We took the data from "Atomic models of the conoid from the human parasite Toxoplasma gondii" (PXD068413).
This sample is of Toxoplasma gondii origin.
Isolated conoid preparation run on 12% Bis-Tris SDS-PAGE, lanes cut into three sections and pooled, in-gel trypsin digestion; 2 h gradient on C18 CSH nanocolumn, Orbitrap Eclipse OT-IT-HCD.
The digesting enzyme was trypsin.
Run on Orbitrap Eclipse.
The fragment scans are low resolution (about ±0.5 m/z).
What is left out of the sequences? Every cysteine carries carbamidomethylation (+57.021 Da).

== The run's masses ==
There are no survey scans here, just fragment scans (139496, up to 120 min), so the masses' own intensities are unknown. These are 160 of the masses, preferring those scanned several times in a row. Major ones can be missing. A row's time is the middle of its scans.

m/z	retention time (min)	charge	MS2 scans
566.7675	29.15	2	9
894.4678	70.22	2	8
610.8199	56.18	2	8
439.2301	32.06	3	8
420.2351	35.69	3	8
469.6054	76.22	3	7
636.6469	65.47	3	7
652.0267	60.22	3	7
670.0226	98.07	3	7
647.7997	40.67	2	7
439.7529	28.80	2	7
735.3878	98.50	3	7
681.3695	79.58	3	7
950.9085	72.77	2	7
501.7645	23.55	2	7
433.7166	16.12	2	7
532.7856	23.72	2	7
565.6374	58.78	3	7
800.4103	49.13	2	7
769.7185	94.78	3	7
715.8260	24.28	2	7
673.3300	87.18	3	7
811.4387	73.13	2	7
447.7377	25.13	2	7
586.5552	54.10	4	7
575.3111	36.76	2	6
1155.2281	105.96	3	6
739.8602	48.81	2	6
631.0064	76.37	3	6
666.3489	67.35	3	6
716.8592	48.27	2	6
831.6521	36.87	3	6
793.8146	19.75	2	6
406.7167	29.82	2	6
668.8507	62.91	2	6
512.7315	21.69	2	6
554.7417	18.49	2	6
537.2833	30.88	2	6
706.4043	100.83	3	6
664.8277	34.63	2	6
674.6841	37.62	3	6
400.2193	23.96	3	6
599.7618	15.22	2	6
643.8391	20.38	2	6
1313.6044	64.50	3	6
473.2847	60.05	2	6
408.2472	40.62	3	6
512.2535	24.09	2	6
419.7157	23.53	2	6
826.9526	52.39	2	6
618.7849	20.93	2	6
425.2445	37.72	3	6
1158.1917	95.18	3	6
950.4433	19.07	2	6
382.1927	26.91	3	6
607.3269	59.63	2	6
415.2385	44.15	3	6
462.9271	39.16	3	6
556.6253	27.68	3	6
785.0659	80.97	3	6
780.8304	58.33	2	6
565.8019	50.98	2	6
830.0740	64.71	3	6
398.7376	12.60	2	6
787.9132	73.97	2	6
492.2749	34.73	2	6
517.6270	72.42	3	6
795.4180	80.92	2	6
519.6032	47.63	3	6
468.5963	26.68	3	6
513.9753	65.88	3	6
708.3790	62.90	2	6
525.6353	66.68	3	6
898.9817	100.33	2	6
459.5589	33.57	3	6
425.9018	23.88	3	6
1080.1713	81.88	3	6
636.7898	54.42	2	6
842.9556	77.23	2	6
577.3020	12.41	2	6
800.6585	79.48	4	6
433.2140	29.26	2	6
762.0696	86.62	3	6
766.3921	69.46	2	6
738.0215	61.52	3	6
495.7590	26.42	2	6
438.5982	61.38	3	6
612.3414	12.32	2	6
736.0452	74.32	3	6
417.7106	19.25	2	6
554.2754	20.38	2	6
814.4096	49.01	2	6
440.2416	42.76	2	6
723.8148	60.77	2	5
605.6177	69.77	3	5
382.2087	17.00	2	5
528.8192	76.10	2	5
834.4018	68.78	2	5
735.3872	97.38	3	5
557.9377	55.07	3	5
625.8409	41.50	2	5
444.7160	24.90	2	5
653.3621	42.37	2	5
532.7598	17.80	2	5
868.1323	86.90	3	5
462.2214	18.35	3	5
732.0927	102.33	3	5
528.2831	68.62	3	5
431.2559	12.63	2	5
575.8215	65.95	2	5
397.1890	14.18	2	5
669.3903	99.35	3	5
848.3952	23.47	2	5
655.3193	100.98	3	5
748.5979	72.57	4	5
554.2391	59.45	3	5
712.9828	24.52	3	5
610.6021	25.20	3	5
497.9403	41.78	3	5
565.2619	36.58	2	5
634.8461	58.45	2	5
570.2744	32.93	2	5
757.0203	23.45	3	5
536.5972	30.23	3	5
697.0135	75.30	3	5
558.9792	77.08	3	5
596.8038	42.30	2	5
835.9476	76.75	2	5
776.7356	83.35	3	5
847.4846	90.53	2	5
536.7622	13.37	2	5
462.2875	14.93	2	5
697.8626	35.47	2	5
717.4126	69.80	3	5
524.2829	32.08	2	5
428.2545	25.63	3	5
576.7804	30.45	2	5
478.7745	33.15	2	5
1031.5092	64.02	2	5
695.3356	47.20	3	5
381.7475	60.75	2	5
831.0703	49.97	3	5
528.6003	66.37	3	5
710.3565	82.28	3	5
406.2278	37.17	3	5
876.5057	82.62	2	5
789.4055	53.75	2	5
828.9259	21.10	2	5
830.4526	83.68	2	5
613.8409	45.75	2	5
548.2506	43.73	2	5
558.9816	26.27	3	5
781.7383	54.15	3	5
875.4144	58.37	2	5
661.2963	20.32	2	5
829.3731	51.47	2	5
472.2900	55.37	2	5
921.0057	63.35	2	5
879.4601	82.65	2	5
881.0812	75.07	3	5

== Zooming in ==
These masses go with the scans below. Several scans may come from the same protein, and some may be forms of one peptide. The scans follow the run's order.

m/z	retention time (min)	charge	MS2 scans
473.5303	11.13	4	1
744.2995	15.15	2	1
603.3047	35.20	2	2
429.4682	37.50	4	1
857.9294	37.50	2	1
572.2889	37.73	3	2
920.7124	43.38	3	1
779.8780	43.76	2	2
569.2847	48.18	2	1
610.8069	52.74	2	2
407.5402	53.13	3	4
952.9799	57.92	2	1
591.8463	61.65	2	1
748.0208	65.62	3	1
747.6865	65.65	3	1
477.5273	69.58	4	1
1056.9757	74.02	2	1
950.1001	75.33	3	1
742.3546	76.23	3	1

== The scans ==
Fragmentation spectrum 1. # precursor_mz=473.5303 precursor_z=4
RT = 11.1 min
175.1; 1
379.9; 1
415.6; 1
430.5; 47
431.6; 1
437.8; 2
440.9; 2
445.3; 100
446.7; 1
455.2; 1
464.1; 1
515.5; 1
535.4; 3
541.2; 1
Top hit: unknown

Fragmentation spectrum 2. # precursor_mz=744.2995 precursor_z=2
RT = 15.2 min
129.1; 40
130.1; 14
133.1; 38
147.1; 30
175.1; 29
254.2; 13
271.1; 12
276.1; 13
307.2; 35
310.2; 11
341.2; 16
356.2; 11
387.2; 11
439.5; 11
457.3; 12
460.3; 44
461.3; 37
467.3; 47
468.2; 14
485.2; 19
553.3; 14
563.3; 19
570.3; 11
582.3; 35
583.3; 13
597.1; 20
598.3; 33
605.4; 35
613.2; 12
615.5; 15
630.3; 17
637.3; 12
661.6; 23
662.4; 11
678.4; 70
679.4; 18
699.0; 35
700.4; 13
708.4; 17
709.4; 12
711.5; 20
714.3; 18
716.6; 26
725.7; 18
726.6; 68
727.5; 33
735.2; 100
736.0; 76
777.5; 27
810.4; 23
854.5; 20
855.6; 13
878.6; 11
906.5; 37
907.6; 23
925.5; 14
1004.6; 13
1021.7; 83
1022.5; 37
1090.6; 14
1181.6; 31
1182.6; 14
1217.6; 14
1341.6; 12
Top hit: NRYEDVEDCCK, confident, 99%
Source protein: Copper transport protein (TGME49_262710, S8F7Y6)
Assigned peaks:
  129.1 y(1)-18
  147.1 y(1)
  254.2 b(2)-17
  307.2 y(2)
  356.2 y(5)(2+)
  467.3 y(3)
  468.2 y(3) M+1
  563.3 b(4)
  582.3 y(4)
  583.3 y(4) M+1
  678.4 b(5)
  679.4 b(5) M+1
  711.5 y(5)
  735.2 precursor-18(2+)
  777.5 b(6)
  810.4 y(6)
  878.6 a(7)
  906.5 b(7)
  907.6 b(7) M+1
  925.5 y(7)
  1004.6 b(8)-17
  1021.7 b(8)
  1022.5 b(8) M+1
  1181.6 b(9)
  1182.6 b(9) M+1
  1217.6 y(9)
  1341.6 b(10)

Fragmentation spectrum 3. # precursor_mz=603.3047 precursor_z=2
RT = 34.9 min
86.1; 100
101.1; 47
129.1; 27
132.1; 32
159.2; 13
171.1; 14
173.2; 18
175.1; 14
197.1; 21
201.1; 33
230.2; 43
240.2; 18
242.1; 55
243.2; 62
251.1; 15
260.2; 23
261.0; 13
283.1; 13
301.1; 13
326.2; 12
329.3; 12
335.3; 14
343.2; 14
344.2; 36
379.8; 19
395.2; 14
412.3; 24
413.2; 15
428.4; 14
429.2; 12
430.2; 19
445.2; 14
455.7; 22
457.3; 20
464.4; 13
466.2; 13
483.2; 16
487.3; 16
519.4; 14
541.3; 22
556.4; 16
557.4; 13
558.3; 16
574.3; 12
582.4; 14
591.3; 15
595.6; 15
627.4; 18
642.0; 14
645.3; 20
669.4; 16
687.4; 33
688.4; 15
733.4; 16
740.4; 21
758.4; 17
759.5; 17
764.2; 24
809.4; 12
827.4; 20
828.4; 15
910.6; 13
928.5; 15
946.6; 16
Top hit: LSGAQTEASTQI, confident, 99%
Source protein: ATPase, AAA family protein (TGME49_234420, A0A125YNK2)
Assigned peaks:
  132.1 y(1)
  173.2 a(2)
  201.1 b(2)
  230.2 a(3)
  240.2 b(3)-18
  242.1 y(2)-18
  243.2 y(2)-17
  260.2 y(2)
  301.1 a(4)
  329.3 b(4)
  343.2 y(3)-18
  344.2 y(3)-17
  457.3 b(5)
  519.4 y(5)
  541.3 b(6)-17
  558.3 b(6)
  669.4 b(7)-18
  687.4 b(7)
  688.4 b(7) M+1
  740.4 b(8)-18
  758.4 b(8)
  827.4 b(9)-18
  928.5 b(10)-18
  946.6 b(10)

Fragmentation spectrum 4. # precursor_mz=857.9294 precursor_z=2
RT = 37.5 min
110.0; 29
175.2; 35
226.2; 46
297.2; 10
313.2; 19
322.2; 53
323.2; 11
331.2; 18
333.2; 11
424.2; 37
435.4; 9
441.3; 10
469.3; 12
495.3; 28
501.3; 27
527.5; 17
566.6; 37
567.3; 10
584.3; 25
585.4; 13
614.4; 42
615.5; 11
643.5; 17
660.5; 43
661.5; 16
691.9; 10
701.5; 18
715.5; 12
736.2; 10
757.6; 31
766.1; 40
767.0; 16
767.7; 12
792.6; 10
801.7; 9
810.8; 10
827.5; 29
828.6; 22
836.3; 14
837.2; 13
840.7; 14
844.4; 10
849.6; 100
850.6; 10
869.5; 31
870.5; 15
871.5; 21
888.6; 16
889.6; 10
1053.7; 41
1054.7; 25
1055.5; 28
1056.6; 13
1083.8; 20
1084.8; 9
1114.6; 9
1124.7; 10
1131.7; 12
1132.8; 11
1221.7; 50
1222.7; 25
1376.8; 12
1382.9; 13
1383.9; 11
Top hit: LAHFDQDIDTVERR, confident, 99%
Source protein: ATPase, AAA family protein (TGME49_234420, A0A125YNK2)
Assigned peaks:
  110.0 immonium H
  175.2 y(1)
  313.2 y(2)-18
  322.2 b(3)
  331.2 y(2)
  441.3 a(4)
  469.3 b(4)
  566.6 y(9)(2+)
  584.3 b(5)
  585.4 b(5) M+1
  643.5 y(5)-17
  660.5 y(5)
  661.5 y(5) M+1
  766.1 y(12)(2+)
  801.7 y(13)(2+)
  827.5 b(7)
  888.6 y(7)
  889.6 y(7) M+1
  1055.5 b(9)
  1056.6 b(9) M+1
  1114.6 y(9)-17
  1131.7 y(9)
  1132.8 y(9) M+1

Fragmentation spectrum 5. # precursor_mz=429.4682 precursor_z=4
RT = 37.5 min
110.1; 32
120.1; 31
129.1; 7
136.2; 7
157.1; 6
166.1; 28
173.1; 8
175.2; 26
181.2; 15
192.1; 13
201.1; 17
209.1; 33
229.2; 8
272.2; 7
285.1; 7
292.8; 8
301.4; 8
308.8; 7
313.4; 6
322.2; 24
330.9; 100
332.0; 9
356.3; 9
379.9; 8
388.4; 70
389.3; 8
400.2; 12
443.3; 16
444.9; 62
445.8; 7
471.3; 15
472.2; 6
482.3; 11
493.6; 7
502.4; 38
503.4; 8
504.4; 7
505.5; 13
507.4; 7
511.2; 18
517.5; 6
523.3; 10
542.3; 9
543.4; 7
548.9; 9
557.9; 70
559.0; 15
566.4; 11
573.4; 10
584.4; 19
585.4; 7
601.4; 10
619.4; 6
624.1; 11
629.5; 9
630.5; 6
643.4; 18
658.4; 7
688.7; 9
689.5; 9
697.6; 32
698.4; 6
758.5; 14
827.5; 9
The same neutral mass as scan 4, at another charge and at about the same time. Recurring here: that scan's b(3), b(5), b(7) and y(1).
Top hit: LAHFDQDIDTVERR, confident, 99%
Source protein: ATPase, AAA family protein (TGME49_234420, A0A125YNK2)
Assigned peaks:
  110.1 immonium H
  120.1 immonium F
  166.1 y(2)(2+)
  175.2 y(1)
  292.8 b(5)(2+)
  322.2 b(3)
  330.9 y(5)(2+)
  388.4 y(6)(2+)
  443.3 y(3)-17
  444.9 y(7)(2+)
  502.4 y(8)(2+)
  511.2 y(12)(3+)
  542.3 y(4)-17
  566.4 y(9)(2+) or b(5)-18
  584.4 b(5)
  585.4 b(5) M+1
  619.4 b(11)-18(2+)
  624.1 y(10)(2+)
  643.4 y(5)-17
  697.6 y(11)(2+)
  758.5 y(6)-17
  827.5 b(7)

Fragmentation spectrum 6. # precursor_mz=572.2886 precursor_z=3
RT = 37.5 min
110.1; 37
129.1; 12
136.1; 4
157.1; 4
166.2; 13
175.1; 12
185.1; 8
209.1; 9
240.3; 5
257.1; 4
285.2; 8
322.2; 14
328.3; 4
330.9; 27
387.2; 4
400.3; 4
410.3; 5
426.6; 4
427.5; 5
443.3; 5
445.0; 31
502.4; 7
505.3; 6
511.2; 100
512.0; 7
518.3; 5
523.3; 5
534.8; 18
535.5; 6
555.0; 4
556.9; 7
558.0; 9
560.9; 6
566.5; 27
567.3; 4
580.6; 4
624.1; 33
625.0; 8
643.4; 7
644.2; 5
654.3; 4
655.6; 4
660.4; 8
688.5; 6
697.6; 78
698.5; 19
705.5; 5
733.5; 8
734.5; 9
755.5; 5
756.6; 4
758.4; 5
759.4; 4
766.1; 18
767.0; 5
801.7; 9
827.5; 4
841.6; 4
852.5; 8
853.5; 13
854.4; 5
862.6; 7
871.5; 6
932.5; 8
Same neutral mass as scan 5, at another charge and at about the same time. The peaks in common include scan 5's y(1), y(2)(2+), y(5)(2+), y(7)(2+), y(8)(2+), y(10)(2+), y(11)(2+) and y(12)(3+).
Top hit: LAHFDQDIDTVERR, confident, 99%
Source protein: ATPase, AAA family protein (TGME49_234420, A0A125YNK2)
Assigned peaks:
  110.1 immonium H
  166.2 y(2)(2+)
  175.1 y(1)
  185.1 b(2)
  322.2 b(3)
  330.9 y(5)(2+)
  443.3 y(3)-17
  445.0 y(7)(2+)
  502.4 y(8)(2+)
  511.2 y(12)(3+)
  534.8 y(13)(3+)
  624.1 y(10)(2+)
  643.4 y(5)-17
  660.4 y(5)
  697.6 y(11)(2+)
  758.4 y(6)-17
  766.1 y(12)(2+)
  801.7 y(13)(2+)
  827.5 b(7)
  871.5 y(7)-17

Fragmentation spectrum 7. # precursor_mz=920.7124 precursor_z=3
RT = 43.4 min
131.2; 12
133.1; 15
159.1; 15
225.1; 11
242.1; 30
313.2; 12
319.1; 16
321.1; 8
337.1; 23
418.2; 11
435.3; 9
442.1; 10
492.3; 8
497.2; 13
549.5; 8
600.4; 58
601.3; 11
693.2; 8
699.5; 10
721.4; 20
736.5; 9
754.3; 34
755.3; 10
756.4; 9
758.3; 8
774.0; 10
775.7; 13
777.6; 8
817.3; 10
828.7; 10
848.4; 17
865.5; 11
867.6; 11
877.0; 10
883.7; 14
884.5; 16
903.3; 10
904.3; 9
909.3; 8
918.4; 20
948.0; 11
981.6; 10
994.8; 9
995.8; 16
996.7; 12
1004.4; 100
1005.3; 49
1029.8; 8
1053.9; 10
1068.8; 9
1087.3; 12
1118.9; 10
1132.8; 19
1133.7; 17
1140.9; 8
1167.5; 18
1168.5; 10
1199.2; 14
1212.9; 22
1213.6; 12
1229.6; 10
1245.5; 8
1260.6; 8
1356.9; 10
Top hit: IQAEKEENSLEEDYRGDPCCCGT, confident, 99%
Source protein: Copper transport protein (TGME49_262710, S8F7Y6)
Assigned peaks:
  159.1 y(2)-18
  225.1 b(2)-17
  242.1 b(2)
  313.2 b(3)
  319.1 y(3)-18
  337.1 y(3)
  442.1 b(4)
  497.2 y(4)
  699.5 b(6)
  754.3 y(6)
  755.3 y(6) M+1
  758.3 b(13)(2+)
  774.0 y(19)(3+)
  918.4 b(15)(2+)
  1004.4 b(17)(2+)
  1132.8 b(19)(2+)
  1245.5 y(10)

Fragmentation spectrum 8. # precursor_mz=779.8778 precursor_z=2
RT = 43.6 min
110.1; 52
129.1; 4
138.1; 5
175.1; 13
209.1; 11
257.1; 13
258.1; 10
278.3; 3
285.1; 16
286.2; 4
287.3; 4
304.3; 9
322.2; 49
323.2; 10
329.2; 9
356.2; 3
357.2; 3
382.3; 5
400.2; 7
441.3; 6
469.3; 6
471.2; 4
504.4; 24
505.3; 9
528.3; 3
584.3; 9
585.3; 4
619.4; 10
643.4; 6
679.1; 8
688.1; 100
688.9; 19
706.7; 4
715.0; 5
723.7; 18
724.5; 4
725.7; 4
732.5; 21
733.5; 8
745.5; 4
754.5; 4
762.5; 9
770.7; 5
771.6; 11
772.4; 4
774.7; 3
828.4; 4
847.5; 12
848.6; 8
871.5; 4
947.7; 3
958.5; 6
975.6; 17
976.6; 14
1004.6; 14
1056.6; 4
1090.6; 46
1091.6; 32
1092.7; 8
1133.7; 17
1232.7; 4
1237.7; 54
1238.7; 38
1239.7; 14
Against scan 5, this peptide measures about 156.10 Da lighter. The peaks in common include that scan's b(3), b(5) and y(1).
Top hit: LAHFDQDIDTVER, confident, 99%
Source protein: ATPase, AAA family protein (TGME49_234420, A0A125YNK2)
Assigned peaks:
  110.1 immonium H
  175.1 y(1)
  304.3 y(2) or b(3)-18
  322.2 b(3)
  441.3 a(4)
  469.3 b(4)
  504.4 y(4)
  505.3 y(4) M+1
  528.3 b(9)(2+)
  584.3 b(5)
  585.3 b(5) M+1
  619.4 y(5)
  679.1 y(11)-18(2+)
  688.1 y(11)(2+)
  723.7 y(12)(2+)
  732.5 y(6)
  733.5 y(6) M+1
  847.5 y(7)
  848.6 y(7) M+1
  958.5 y(8)-17
  975.6 y(8)
  1090.6 y(9)
  1091.6 y(9) M+1
  1237.7 y(10)
  1238.7 y(10) M+1

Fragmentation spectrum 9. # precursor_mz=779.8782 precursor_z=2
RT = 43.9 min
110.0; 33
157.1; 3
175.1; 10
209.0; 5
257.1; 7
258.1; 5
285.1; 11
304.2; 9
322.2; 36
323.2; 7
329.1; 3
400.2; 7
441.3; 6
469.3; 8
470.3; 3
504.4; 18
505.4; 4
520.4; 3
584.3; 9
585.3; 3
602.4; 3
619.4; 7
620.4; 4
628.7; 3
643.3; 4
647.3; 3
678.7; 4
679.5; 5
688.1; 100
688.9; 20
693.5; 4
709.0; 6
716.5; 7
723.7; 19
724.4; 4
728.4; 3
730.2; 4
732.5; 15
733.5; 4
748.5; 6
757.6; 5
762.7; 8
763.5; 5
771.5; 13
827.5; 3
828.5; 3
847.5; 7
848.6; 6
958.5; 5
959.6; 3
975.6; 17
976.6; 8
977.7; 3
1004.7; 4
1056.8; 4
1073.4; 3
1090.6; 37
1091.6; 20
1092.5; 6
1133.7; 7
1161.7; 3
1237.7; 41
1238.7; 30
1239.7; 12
Same precursor as scan 8 and at about the same time. Recurring here: scan 8's y(5), y(6), y(7), y(8), y(9), y(10), y(11)(2+) and y(12)(2+).
Top hit: LAHFDQDIDTVER, confident, 99%
Source protein: ATPase, AAA family protein (TGME49_234420, A0A125YNK2)
Assigned peaks:
  110.0 immonium H
  175.1 y(1)
  304.2 y(2) or b(3)-18
  322.2 b(3)
  441.3 a(4)
  469.3 b(4)
  470.3 b(4) M+1
  504.4 y(4)
  505.4 y(4) M+1
  584.3 b(5)
  585.3 b(5) M+1
  602.4 y(5)-17
  619.4 y(5)
  688.1 y(11)(2+)
  723.7 y(12)(2+)
  732.5 y(6)
  733.5 y(6) M+1
  827.5 b(7)
  847.5 y(7)
  958.5 y(8)-17
  959.6 y(8)-17 M+1
  975.6 y(8)
  976.6 y(8) M+1
  1090.6 y(9)
  1091.6 y(9) M+1
  1237.7 y(10)
  1238.7 y(10) M+1

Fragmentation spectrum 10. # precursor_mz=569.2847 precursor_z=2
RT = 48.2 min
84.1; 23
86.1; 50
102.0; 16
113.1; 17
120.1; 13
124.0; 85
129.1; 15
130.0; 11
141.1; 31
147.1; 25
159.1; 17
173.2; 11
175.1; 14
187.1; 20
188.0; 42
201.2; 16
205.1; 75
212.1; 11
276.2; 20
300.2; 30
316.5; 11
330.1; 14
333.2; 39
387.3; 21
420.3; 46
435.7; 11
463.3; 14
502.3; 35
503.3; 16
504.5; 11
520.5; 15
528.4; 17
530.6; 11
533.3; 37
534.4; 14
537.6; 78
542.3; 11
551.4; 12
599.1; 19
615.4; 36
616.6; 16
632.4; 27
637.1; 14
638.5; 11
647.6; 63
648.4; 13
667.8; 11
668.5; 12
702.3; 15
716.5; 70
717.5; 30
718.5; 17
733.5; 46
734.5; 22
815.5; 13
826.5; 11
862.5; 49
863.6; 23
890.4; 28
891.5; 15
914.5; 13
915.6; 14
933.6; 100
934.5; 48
Top hit: GM(+15.99)AETVLSWK, confident, 99%
Source protein: ATPase, AAA family protein (TGME49_234420, A0A125YNK2)
Assigned peaks:
  86.1 immonium L/I
  129.1 y(1)-18
  147.1 y(1)
  159.1 immonium W
  187.1 b(2)-18
  205.1 b(2)
  276.2 b(3)
  333.2 y(2)
  420.3 y(3)
  533.3 y(4)
  534.4 y(4) M+1
  632.4 y(5)
  733.5 y(6)
  734.5 y(6) M+1
  862.5 y(7)
  863.6 y(7) M+1
  933.6 y(8)
  934.5 y(8) M+1

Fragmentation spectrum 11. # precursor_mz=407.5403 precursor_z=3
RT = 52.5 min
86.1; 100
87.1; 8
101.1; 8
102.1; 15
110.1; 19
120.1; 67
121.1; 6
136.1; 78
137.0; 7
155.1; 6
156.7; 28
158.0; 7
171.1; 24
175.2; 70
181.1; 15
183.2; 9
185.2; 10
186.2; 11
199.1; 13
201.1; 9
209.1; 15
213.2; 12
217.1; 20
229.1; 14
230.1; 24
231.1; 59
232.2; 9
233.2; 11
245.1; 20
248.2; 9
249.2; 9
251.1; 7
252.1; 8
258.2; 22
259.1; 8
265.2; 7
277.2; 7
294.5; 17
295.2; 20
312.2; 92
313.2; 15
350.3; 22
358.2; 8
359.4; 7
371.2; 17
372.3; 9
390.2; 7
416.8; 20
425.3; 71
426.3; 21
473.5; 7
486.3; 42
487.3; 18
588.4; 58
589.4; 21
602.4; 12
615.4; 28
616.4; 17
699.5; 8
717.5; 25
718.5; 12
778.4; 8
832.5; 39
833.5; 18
Top hit: QFLDEYIHR, confident, 99%
Source protein: ATPase, AAA family protein (TGME49_234420, A0A125YNK2)
Assigned peaks:
  86.1 immonium L/I
  101.1 a(1)
  110.1 immonium H
  120.1 immonium F
  136.1 immonium Y
  156.7 y(2)(2+)
  175.2 y(1)
  213.2 y(3)(2+)
  248.2 a(2)
  258.2 b(2)-18
  312.2 y(2)
  416.8 y(6)(2+)
  425.3 y(3)
  426.3 y(3) M+1
  473.5 y(7)(2+)
  486.3 b(4)-18
  487.3 b(4)-18 M+1
  588.4 y(4)
  589.4 y(4) M+1
  615.4 b(5)-18
  699.5 y(5)-18
  717.5 y(5)
  718.5 y(5) M+1
  778.4 b(6)-18
  832.5 y(6)
  833.5 y(6) M+1

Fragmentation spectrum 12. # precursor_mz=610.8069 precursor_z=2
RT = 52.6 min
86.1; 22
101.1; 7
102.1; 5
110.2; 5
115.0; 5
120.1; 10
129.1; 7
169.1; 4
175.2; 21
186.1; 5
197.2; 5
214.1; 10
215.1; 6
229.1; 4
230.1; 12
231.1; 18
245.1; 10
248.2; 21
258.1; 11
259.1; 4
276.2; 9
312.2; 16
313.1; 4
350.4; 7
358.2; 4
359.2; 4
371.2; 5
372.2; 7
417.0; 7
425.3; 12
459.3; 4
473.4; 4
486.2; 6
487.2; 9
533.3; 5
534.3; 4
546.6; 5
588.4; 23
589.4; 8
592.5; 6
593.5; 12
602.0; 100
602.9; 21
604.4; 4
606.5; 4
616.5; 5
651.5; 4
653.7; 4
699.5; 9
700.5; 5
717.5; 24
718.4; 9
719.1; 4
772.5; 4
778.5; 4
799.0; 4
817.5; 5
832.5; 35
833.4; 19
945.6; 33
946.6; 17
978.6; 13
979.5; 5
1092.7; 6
The same neutral mass as scan 11, in a different charge state and at about the same time. Shared peaks include that scan's y(1), y(2), y(3), y(4), y(5), y(6) and y(7)(2+).
Top hit: QFLDEYIHR, confident, 99%
Source protein: ATPase, AAA family protein (TGME49_234420, A0A125YNK2)
Assigned peaks:
  86.1 immonium L/I
  101.1 a(1)
  110.2 immonium H
  120.1 immonium F
  175.2 y(1)
  248.2 a(2)
  258.1 b(2)-18
  276.2 b(2)
  312.2 y(2)
  371.2 b(3)-18
  372.2 b(3)-17
  425.3 y(3)
  473.4 y(7)(2+)
  487.2 b(4)-17
  588.4 y(4)
  589.4 y(4) M+1
  602.0 precursor-18(2+)
  699.5 y(5)-18
  717.5 y(5)
  718.4 y(5) M+1
  778.5 b(6)-18
  832.5 y(6)
  833.4 y(6) M+1
  945.6 y(7)
  946.6 y(7) M+1
  1092.7 y(8)

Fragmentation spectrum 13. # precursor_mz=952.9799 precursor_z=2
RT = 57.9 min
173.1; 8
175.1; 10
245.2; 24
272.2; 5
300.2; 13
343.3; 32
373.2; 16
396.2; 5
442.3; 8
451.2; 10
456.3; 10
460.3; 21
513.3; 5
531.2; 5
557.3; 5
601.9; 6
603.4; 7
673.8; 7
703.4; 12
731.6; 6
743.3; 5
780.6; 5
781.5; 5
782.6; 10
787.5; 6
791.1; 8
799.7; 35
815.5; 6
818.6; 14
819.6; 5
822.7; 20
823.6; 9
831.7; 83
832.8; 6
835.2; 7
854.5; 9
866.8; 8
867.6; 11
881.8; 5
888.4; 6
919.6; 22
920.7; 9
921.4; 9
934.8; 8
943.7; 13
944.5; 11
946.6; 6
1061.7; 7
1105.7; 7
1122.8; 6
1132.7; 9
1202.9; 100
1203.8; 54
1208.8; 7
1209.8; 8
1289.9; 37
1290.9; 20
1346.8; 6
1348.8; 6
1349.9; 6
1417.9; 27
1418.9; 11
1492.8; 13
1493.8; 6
Top hit: TAAPM(+15.99)QSPSVTSQFLPAR, confident, 99%
Source protein: Leucine rich repeat-containing protein (TGME49_304670, A0A125YYU3)
Assigned peaks:
  173.1 b(2)
  175.1 y(1)
  343.3 y(3)
  456.3 y(4)
  460.3 a(5)
  601.9 y(11)(2+)
  603.4 y(5)
  703.4 b(7)
  731.6 y(6)
  782.6 b(8)-18
  818.6 y(7)
  819.6 y(7) M+1
  822.7 y(15)-18(2+)
  831.7 y(15)(2+)
  919.6 y(8)
  920.7 y(8) M+1
  1105.7 y(10)
  1202.9 y(11)
  1203.8 y(11) M+1
  1289.9 y(12)
  1290.9 y(12) M+1
  1417.9 y(13)
  1418.9 y(13) M+1

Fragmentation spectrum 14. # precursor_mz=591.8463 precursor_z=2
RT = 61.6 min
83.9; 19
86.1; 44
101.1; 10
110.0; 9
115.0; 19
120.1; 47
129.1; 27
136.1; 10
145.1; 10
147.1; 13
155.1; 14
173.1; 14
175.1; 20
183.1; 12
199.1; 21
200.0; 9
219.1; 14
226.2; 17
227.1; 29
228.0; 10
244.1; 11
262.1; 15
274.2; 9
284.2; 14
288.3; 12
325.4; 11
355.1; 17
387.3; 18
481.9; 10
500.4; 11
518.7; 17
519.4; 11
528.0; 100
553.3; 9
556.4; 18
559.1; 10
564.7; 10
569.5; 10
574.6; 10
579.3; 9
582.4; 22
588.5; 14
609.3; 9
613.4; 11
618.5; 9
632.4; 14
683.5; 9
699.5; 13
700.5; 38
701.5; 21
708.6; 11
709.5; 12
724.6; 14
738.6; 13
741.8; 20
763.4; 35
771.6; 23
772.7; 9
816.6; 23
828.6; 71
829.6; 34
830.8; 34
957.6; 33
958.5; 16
Top hit: AGPEGASLLLVR, confident, 99%
Source protein: Heavy metal translocating P-type ATPase subfamily protein (TGME49_201150, S8F6K7)
Assigned peaks:
  86.1 immonium L/I
  101.1 a(2)
  129.1 b(2)
  175.1 y(1)
  226.2 b(3)
  274.2 y(2)
  355.1 b(4)
  387.3 y(3)
  500.4 y(4)
  528.0 y(10)(2+)
  556.4 y(11)(2+)
  613.4 y(5)
  683.5 y(6)-17 or b(8)
  700.5 y(6)
  701.5 y(6) M+1
  771.6 y(7)
  772.7 y(7) M+1
  828.6 y(8)
  829.6 y(8) M+1
  957.6 y(9)
  958.5 y(9) M+1

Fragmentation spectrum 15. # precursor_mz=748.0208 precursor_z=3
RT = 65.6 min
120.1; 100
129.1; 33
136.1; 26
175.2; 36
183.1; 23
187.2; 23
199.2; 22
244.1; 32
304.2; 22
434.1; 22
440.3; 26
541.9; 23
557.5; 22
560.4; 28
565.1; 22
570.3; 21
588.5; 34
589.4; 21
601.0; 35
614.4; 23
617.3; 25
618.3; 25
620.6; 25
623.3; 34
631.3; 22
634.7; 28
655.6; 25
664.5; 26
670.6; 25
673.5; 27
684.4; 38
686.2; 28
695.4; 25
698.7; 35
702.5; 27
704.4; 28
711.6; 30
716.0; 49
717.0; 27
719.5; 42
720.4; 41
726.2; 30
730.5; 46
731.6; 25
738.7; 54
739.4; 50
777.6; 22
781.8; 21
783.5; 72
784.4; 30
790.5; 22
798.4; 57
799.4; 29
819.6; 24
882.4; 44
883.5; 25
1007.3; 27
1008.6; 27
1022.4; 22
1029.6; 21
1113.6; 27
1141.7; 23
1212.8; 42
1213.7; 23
Top hit: KIVVDENIDDAFVCEM(+15.99)AEK as its M+1 isotope, fairly confident, 90%
Source protein: ATPase, AAA family protein (TGME49_234420, A0A125YNK2)
Assigned peaks:
  120.1 immonium F
  129.1 y(1)-18
  440.3 b(4)
  623.3 y(5)
  684.4 b(6)
  783.5 y(6)
  784.4 y(6) M+1
  798.4 b(7)
  799.4 b(7) M+1
  882.4 y(7)
  883.5 y(7) M+1
  1008.6 b(9)-18
  1029.6 y(8)
  1141.7 b(10)
  1212.8 b(11)
  1213.7 b(11) M+1

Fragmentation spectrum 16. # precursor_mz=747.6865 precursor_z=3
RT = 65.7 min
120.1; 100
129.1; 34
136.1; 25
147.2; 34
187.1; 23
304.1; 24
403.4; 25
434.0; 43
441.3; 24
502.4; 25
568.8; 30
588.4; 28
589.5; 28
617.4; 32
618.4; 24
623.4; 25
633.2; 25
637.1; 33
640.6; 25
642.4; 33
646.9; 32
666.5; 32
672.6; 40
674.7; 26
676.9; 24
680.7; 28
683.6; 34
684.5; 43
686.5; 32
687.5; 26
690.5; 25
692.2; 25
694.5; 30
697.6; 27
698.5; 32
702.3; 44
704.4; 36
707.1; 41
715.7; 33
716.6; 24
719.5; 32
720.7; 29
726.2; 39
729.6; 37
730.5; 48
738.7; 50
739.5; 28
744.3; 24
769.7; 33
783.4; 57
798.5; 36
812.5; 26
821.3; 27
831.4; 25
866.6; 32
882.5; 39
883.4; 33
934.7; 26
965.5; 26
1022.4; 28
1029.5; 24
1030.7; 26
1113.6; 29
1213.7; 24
Top hit: KIVVDENIDDAFVCEM(+15.99)AEK, fairly confident, 90%
Source protein: ATPase, AAA family protein (TGME49_234420, A0A125YNK2)
Assigned peaks:
  120.1 immonium F
  147.2 y(1)
  623.4 y(5)
  680.7 b(12)(2+)
  684.5 b(6)
  783.4 y(6)
  798.5 b(7)
  882.5 y(7)
  1029.5 y(8)

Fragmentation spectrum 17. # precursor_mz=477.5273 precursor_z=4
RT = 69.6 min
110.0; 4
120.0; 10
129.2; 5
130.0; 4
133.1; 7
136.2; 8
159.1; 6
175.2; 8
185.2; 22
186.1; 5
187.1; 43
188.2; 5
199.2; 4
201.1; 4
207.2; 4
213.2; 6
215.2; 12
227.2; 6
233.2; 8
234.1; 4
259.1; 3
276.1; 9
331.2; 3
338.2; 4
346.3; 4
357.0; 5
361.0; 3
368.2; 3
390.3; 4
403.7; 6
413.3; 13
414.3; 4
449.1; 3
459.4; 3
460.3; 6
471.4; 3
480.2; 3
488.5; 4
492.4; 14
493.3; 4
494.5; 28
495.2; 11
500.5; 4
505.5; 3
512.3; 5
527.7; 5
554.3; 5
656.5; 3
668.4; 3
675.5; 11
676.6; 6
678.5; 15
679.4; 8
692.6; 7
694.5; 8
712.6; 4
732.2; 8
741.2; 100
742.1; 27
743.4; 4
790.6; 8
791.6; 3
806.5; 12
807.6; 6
Top hit: TLLVPNRLPLDYVHTR, confident, 99%
Source protein: Leucine rich repeat-containing protein (TGME49_304670, A0A125YYU3)
Assigned peaks:
  136.2 immonium Y
  175.2 y(1)
  187.1 a(2)
  215.2 b(2)
  413.3 y(3)
  414.3 y(3) M+1
  512.3 y(4)
  675.5 y(5)
  676.6 y(5) M+1
  741.2 y(12)(2+)
  790.6 y(13)(2+)

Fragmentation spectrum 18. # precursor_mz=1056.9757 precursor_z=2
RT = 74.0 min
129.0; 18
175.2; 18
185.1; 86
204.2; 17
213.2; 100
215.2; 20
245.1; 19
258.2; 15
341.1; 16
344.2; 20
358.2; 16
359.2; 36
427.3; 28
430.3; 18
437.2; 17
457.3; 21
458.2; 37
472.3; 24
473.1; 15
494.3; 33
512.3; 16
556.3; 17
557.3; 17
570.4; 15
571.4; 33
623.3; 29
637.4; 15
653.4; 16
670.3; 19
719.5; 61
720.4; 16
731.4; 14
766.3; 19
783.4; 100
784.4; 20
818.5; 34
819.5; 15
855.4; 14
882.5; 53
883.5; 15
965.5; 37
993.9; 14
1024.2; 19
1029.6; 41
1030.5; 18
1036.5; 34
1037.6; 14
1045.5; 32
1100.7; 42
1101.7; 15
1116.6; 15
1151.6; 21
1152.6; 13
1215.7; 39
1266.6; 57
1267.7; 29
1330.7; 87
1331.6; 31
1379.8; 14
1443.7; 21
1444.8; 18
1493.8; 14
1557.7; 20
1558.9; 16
Against scan 16, this peptide measures about 128.10 Da lighter. Recurring here: that scan's y(5), y(6), y(7) and y(8). Shifted by that mass: scan 16's b(6) to 556.3 (b(5) here), b(7) to 670.3 (b(6) here).
Top hit: IVVDENIDDAFVCEM(+15.99)AEK, confident, 99%
Source protein: ATPase, AAA family protein (TGME49_234420, A0A125YNK2)
Assigned peaks:
  129.0 y(1)-18
  185.1 a(2)
  213.2 b(2)
  258.2 y(2)-18
  427.3 b(4)
  494.3 y(4)
  556.3 b(5)
  623.3 y(5)
  653.4 b(6)-17
  670.3 b(6)
  766.3 b(7)-17 or y(6)-17
  783.4 y(6)
  784.4 y(6) M+1
  882.5 y(7)
  883.5 y(7) M+1
  1029.6 y(8)
  1030.5 y(8) M+1
  1100.7 y(9)
  1101.7 y(9) M+1
  1215.7 y(10)
  1330.7 y(11) or b(12)
  1443.7 y(12)
  1444.8 y(12) M+1
  1557.7 y(13)
  1558.9 y(13) M+1

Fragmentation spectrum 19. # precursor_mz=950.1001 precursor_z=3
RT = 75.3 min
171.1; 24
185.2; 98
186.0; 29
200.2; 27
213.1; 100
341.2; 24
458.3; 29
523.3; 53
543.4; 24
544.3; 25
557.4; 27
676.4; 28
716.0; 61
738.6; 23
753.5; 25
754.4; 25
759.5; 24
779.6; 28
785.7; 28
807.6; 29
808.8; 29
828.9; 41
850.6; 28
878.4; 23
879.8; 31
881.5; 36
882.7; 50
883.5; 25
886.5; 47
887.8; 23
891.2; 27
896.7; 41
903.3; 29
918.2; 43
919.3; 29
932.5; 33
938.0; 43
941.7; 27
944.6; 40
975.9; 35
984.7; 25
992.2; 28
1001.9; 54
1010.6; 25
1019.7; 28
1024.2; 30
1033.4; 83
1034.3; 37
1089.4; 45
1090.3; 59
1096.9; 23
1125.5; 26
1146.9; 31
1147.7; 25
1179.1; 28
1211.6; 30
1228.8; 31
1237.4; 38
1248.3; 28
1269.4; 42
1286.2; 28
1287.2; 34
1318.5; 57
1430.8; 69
Top hit: IVVDENIDDAFVCEM(+15.99)AEKTEGFSGR as its M+1 isotope, fairly confident, 95%
Source protein: ATPase, AAA family protein (TGME49_234420, A0A125YNK2)
Assigned peaks:
  185.2 a(2)
  213.1 b(2)
  523.3 y(5)
  753.5 y(7)
  759.5 y(13)(2+)
  881.5 y(8)
  882.7 y(15)(2+)
  918.2 y(16)(2+)
  1010.6 y(9)
  1033.4 y(18)(2+)
  1089.4 y(19)(2+)
  1146.9 y(20)(2+)
  1228.8 y(11)
  1318.5 y(23)(2+)

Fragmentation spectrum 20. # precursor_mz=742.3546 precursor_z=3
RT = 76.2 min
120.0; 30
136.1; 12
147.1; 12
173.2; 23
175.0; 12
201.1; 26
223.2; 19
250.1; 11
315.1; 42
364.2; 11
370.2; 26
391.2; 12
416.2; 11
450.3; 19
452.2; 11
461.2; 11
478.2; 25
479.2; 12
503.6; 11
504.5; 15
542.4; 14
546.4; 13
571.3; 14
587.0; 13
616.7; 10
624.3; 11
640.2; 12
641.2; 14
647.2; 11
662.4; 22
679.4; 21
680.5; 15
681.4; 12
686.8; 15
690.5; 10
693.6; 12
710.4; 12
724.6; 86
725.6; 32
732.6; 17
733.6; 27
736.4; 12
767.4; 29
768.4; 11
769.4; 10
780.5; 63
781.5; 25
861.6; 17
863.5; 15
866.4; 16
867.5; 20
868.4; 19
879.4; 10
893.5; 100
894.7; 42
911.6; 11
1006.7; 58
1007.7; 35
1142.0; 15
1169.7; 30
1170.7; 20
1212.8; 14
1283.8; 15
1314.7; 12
Compared with scan 16, this peptide measures about 16.00 Da lighter. Shared peaks include scan 16's y(1). Shifted by that mass: scan 16's y(6) to 767.4, y(7) to 866.4.
Top hit: KIVVDENIDDAFVCEMAEK, fairly confident, 90%
Source protein: ATPase, AAA family protein (TGME49_234420, A0A125YNK2)
Assigned peaks:
  120.0 immonium F
  147.1 y(1)
  461.2 y(4)-17
  478.2 y(4)
  571.3 b(10)(2+)
  736.4 precursor-18(3+)
  767.4 y(6)
  768.4 y(6) M+1
  780.5 b(7)-18
  781.5 b(7)-18 M+1
  866.4 y(7)
  893.5 y(15)(2+)
  911.6 b(8)
  1212.8 b(11)
  1314.7 y(11)

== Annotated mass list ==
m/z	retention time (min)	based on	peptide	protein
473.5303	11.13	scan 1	unknown	-
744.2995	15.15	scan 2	NRYEDVEDCCK	Copper transport protein (S8F7Y6)
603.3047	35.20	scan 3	LSGAQTEASTQI	ATPase, AAA family protein (A0A125YNK2)
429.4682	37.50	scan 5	LAHFDQDIDTVERR	ATPase, AAA family protein (A0A125YNK2)
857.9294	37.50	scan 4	LAHFDQDIDTVERR	ATPase, AAA family protein (A0A125YNK2)
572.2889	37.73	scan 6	LAHFDQDIDTVERR	ATPase, AAA family protein (A0A125YNK2)
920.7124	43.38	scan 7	IQAEKEENSLEEDYRGDPCCCGT	Copper transport protein (S8F7Y6)
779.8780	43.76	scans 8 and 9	LAHFDQDIDTVER	ATPase, AAA family protein (A0A125YNK2)
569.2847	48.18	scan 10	GM(+15.99)AETVLSWK	ATPase, AAA family protein (A0A125YNK2)
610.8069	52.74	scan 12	QFLDEYIHR	ATPase, AAA family protein (A0A125YNK2)
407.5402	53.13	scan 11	QFLDEYIHR	ATPase, AAA family protein (A0A125YNK2)
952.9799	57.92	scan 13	TAAPM(+15.99)QSPSVTSQFLPAR	Leucine rich repeat-containing protein (A0A125YYU3)
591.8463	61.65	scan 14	AGPEGASLLLVR	Heavy metal translocating P-type ATPase subfamily protein (S8F6K7)
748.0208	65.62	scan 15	KIVVDENIDDAFVCEM(+15.99)AEK as its M+1 isotope	ATPase, AAA family protein (A0A125YNK2)
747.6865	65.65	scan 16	KIVVDENIDDAFVCEM(+15.99)AEK	ATPase, AAA family protein (A0A125YNK2)
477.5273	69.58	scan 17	TLLVPNRLPLDYVHTR	Leucine rich repeat-containing protein (A0A125YYU3)
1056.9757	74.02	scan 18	IVVDENIDDAFVCEM(+15.99)AEK	ATPase, AAA family protein (A0A125YNK2)
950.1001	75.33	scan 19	IVVDENIDDAFVCEM(+15.99)AEKTEGFSGR as its M+1 isotope	ATPase, AAA family protein (A0A125YNK2)
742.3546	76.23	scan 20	KIVVDENIDDAFVCEMAEK	ATPase, AAA family protein (A0A125YNK2)

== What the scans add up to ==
- Scans 2 and 7: 2 peptides of Copper transport protein (TGME49_262710, S8F7Y6). These scans cover residues 122-132 and 353-375 of its 375 residues.
- Scans 3, 4, 5, 6, 8, 9, 10, 11, 12, 15, 16, 18, 19 and 20: 8 peptides of ATPase, AAA family protein (TGME49_234420, A0A125YNK2). These scans cover residues 484-492, 499-524, 548-571 and 577-588 of its 588 residues.
- Scans 13 and 17: 2 peptides of Leucine rich repeat-containing protein (TGME49_304670, A0A125YYU3). These scans cover residues 21-38 and 87-102 of its 338 residues.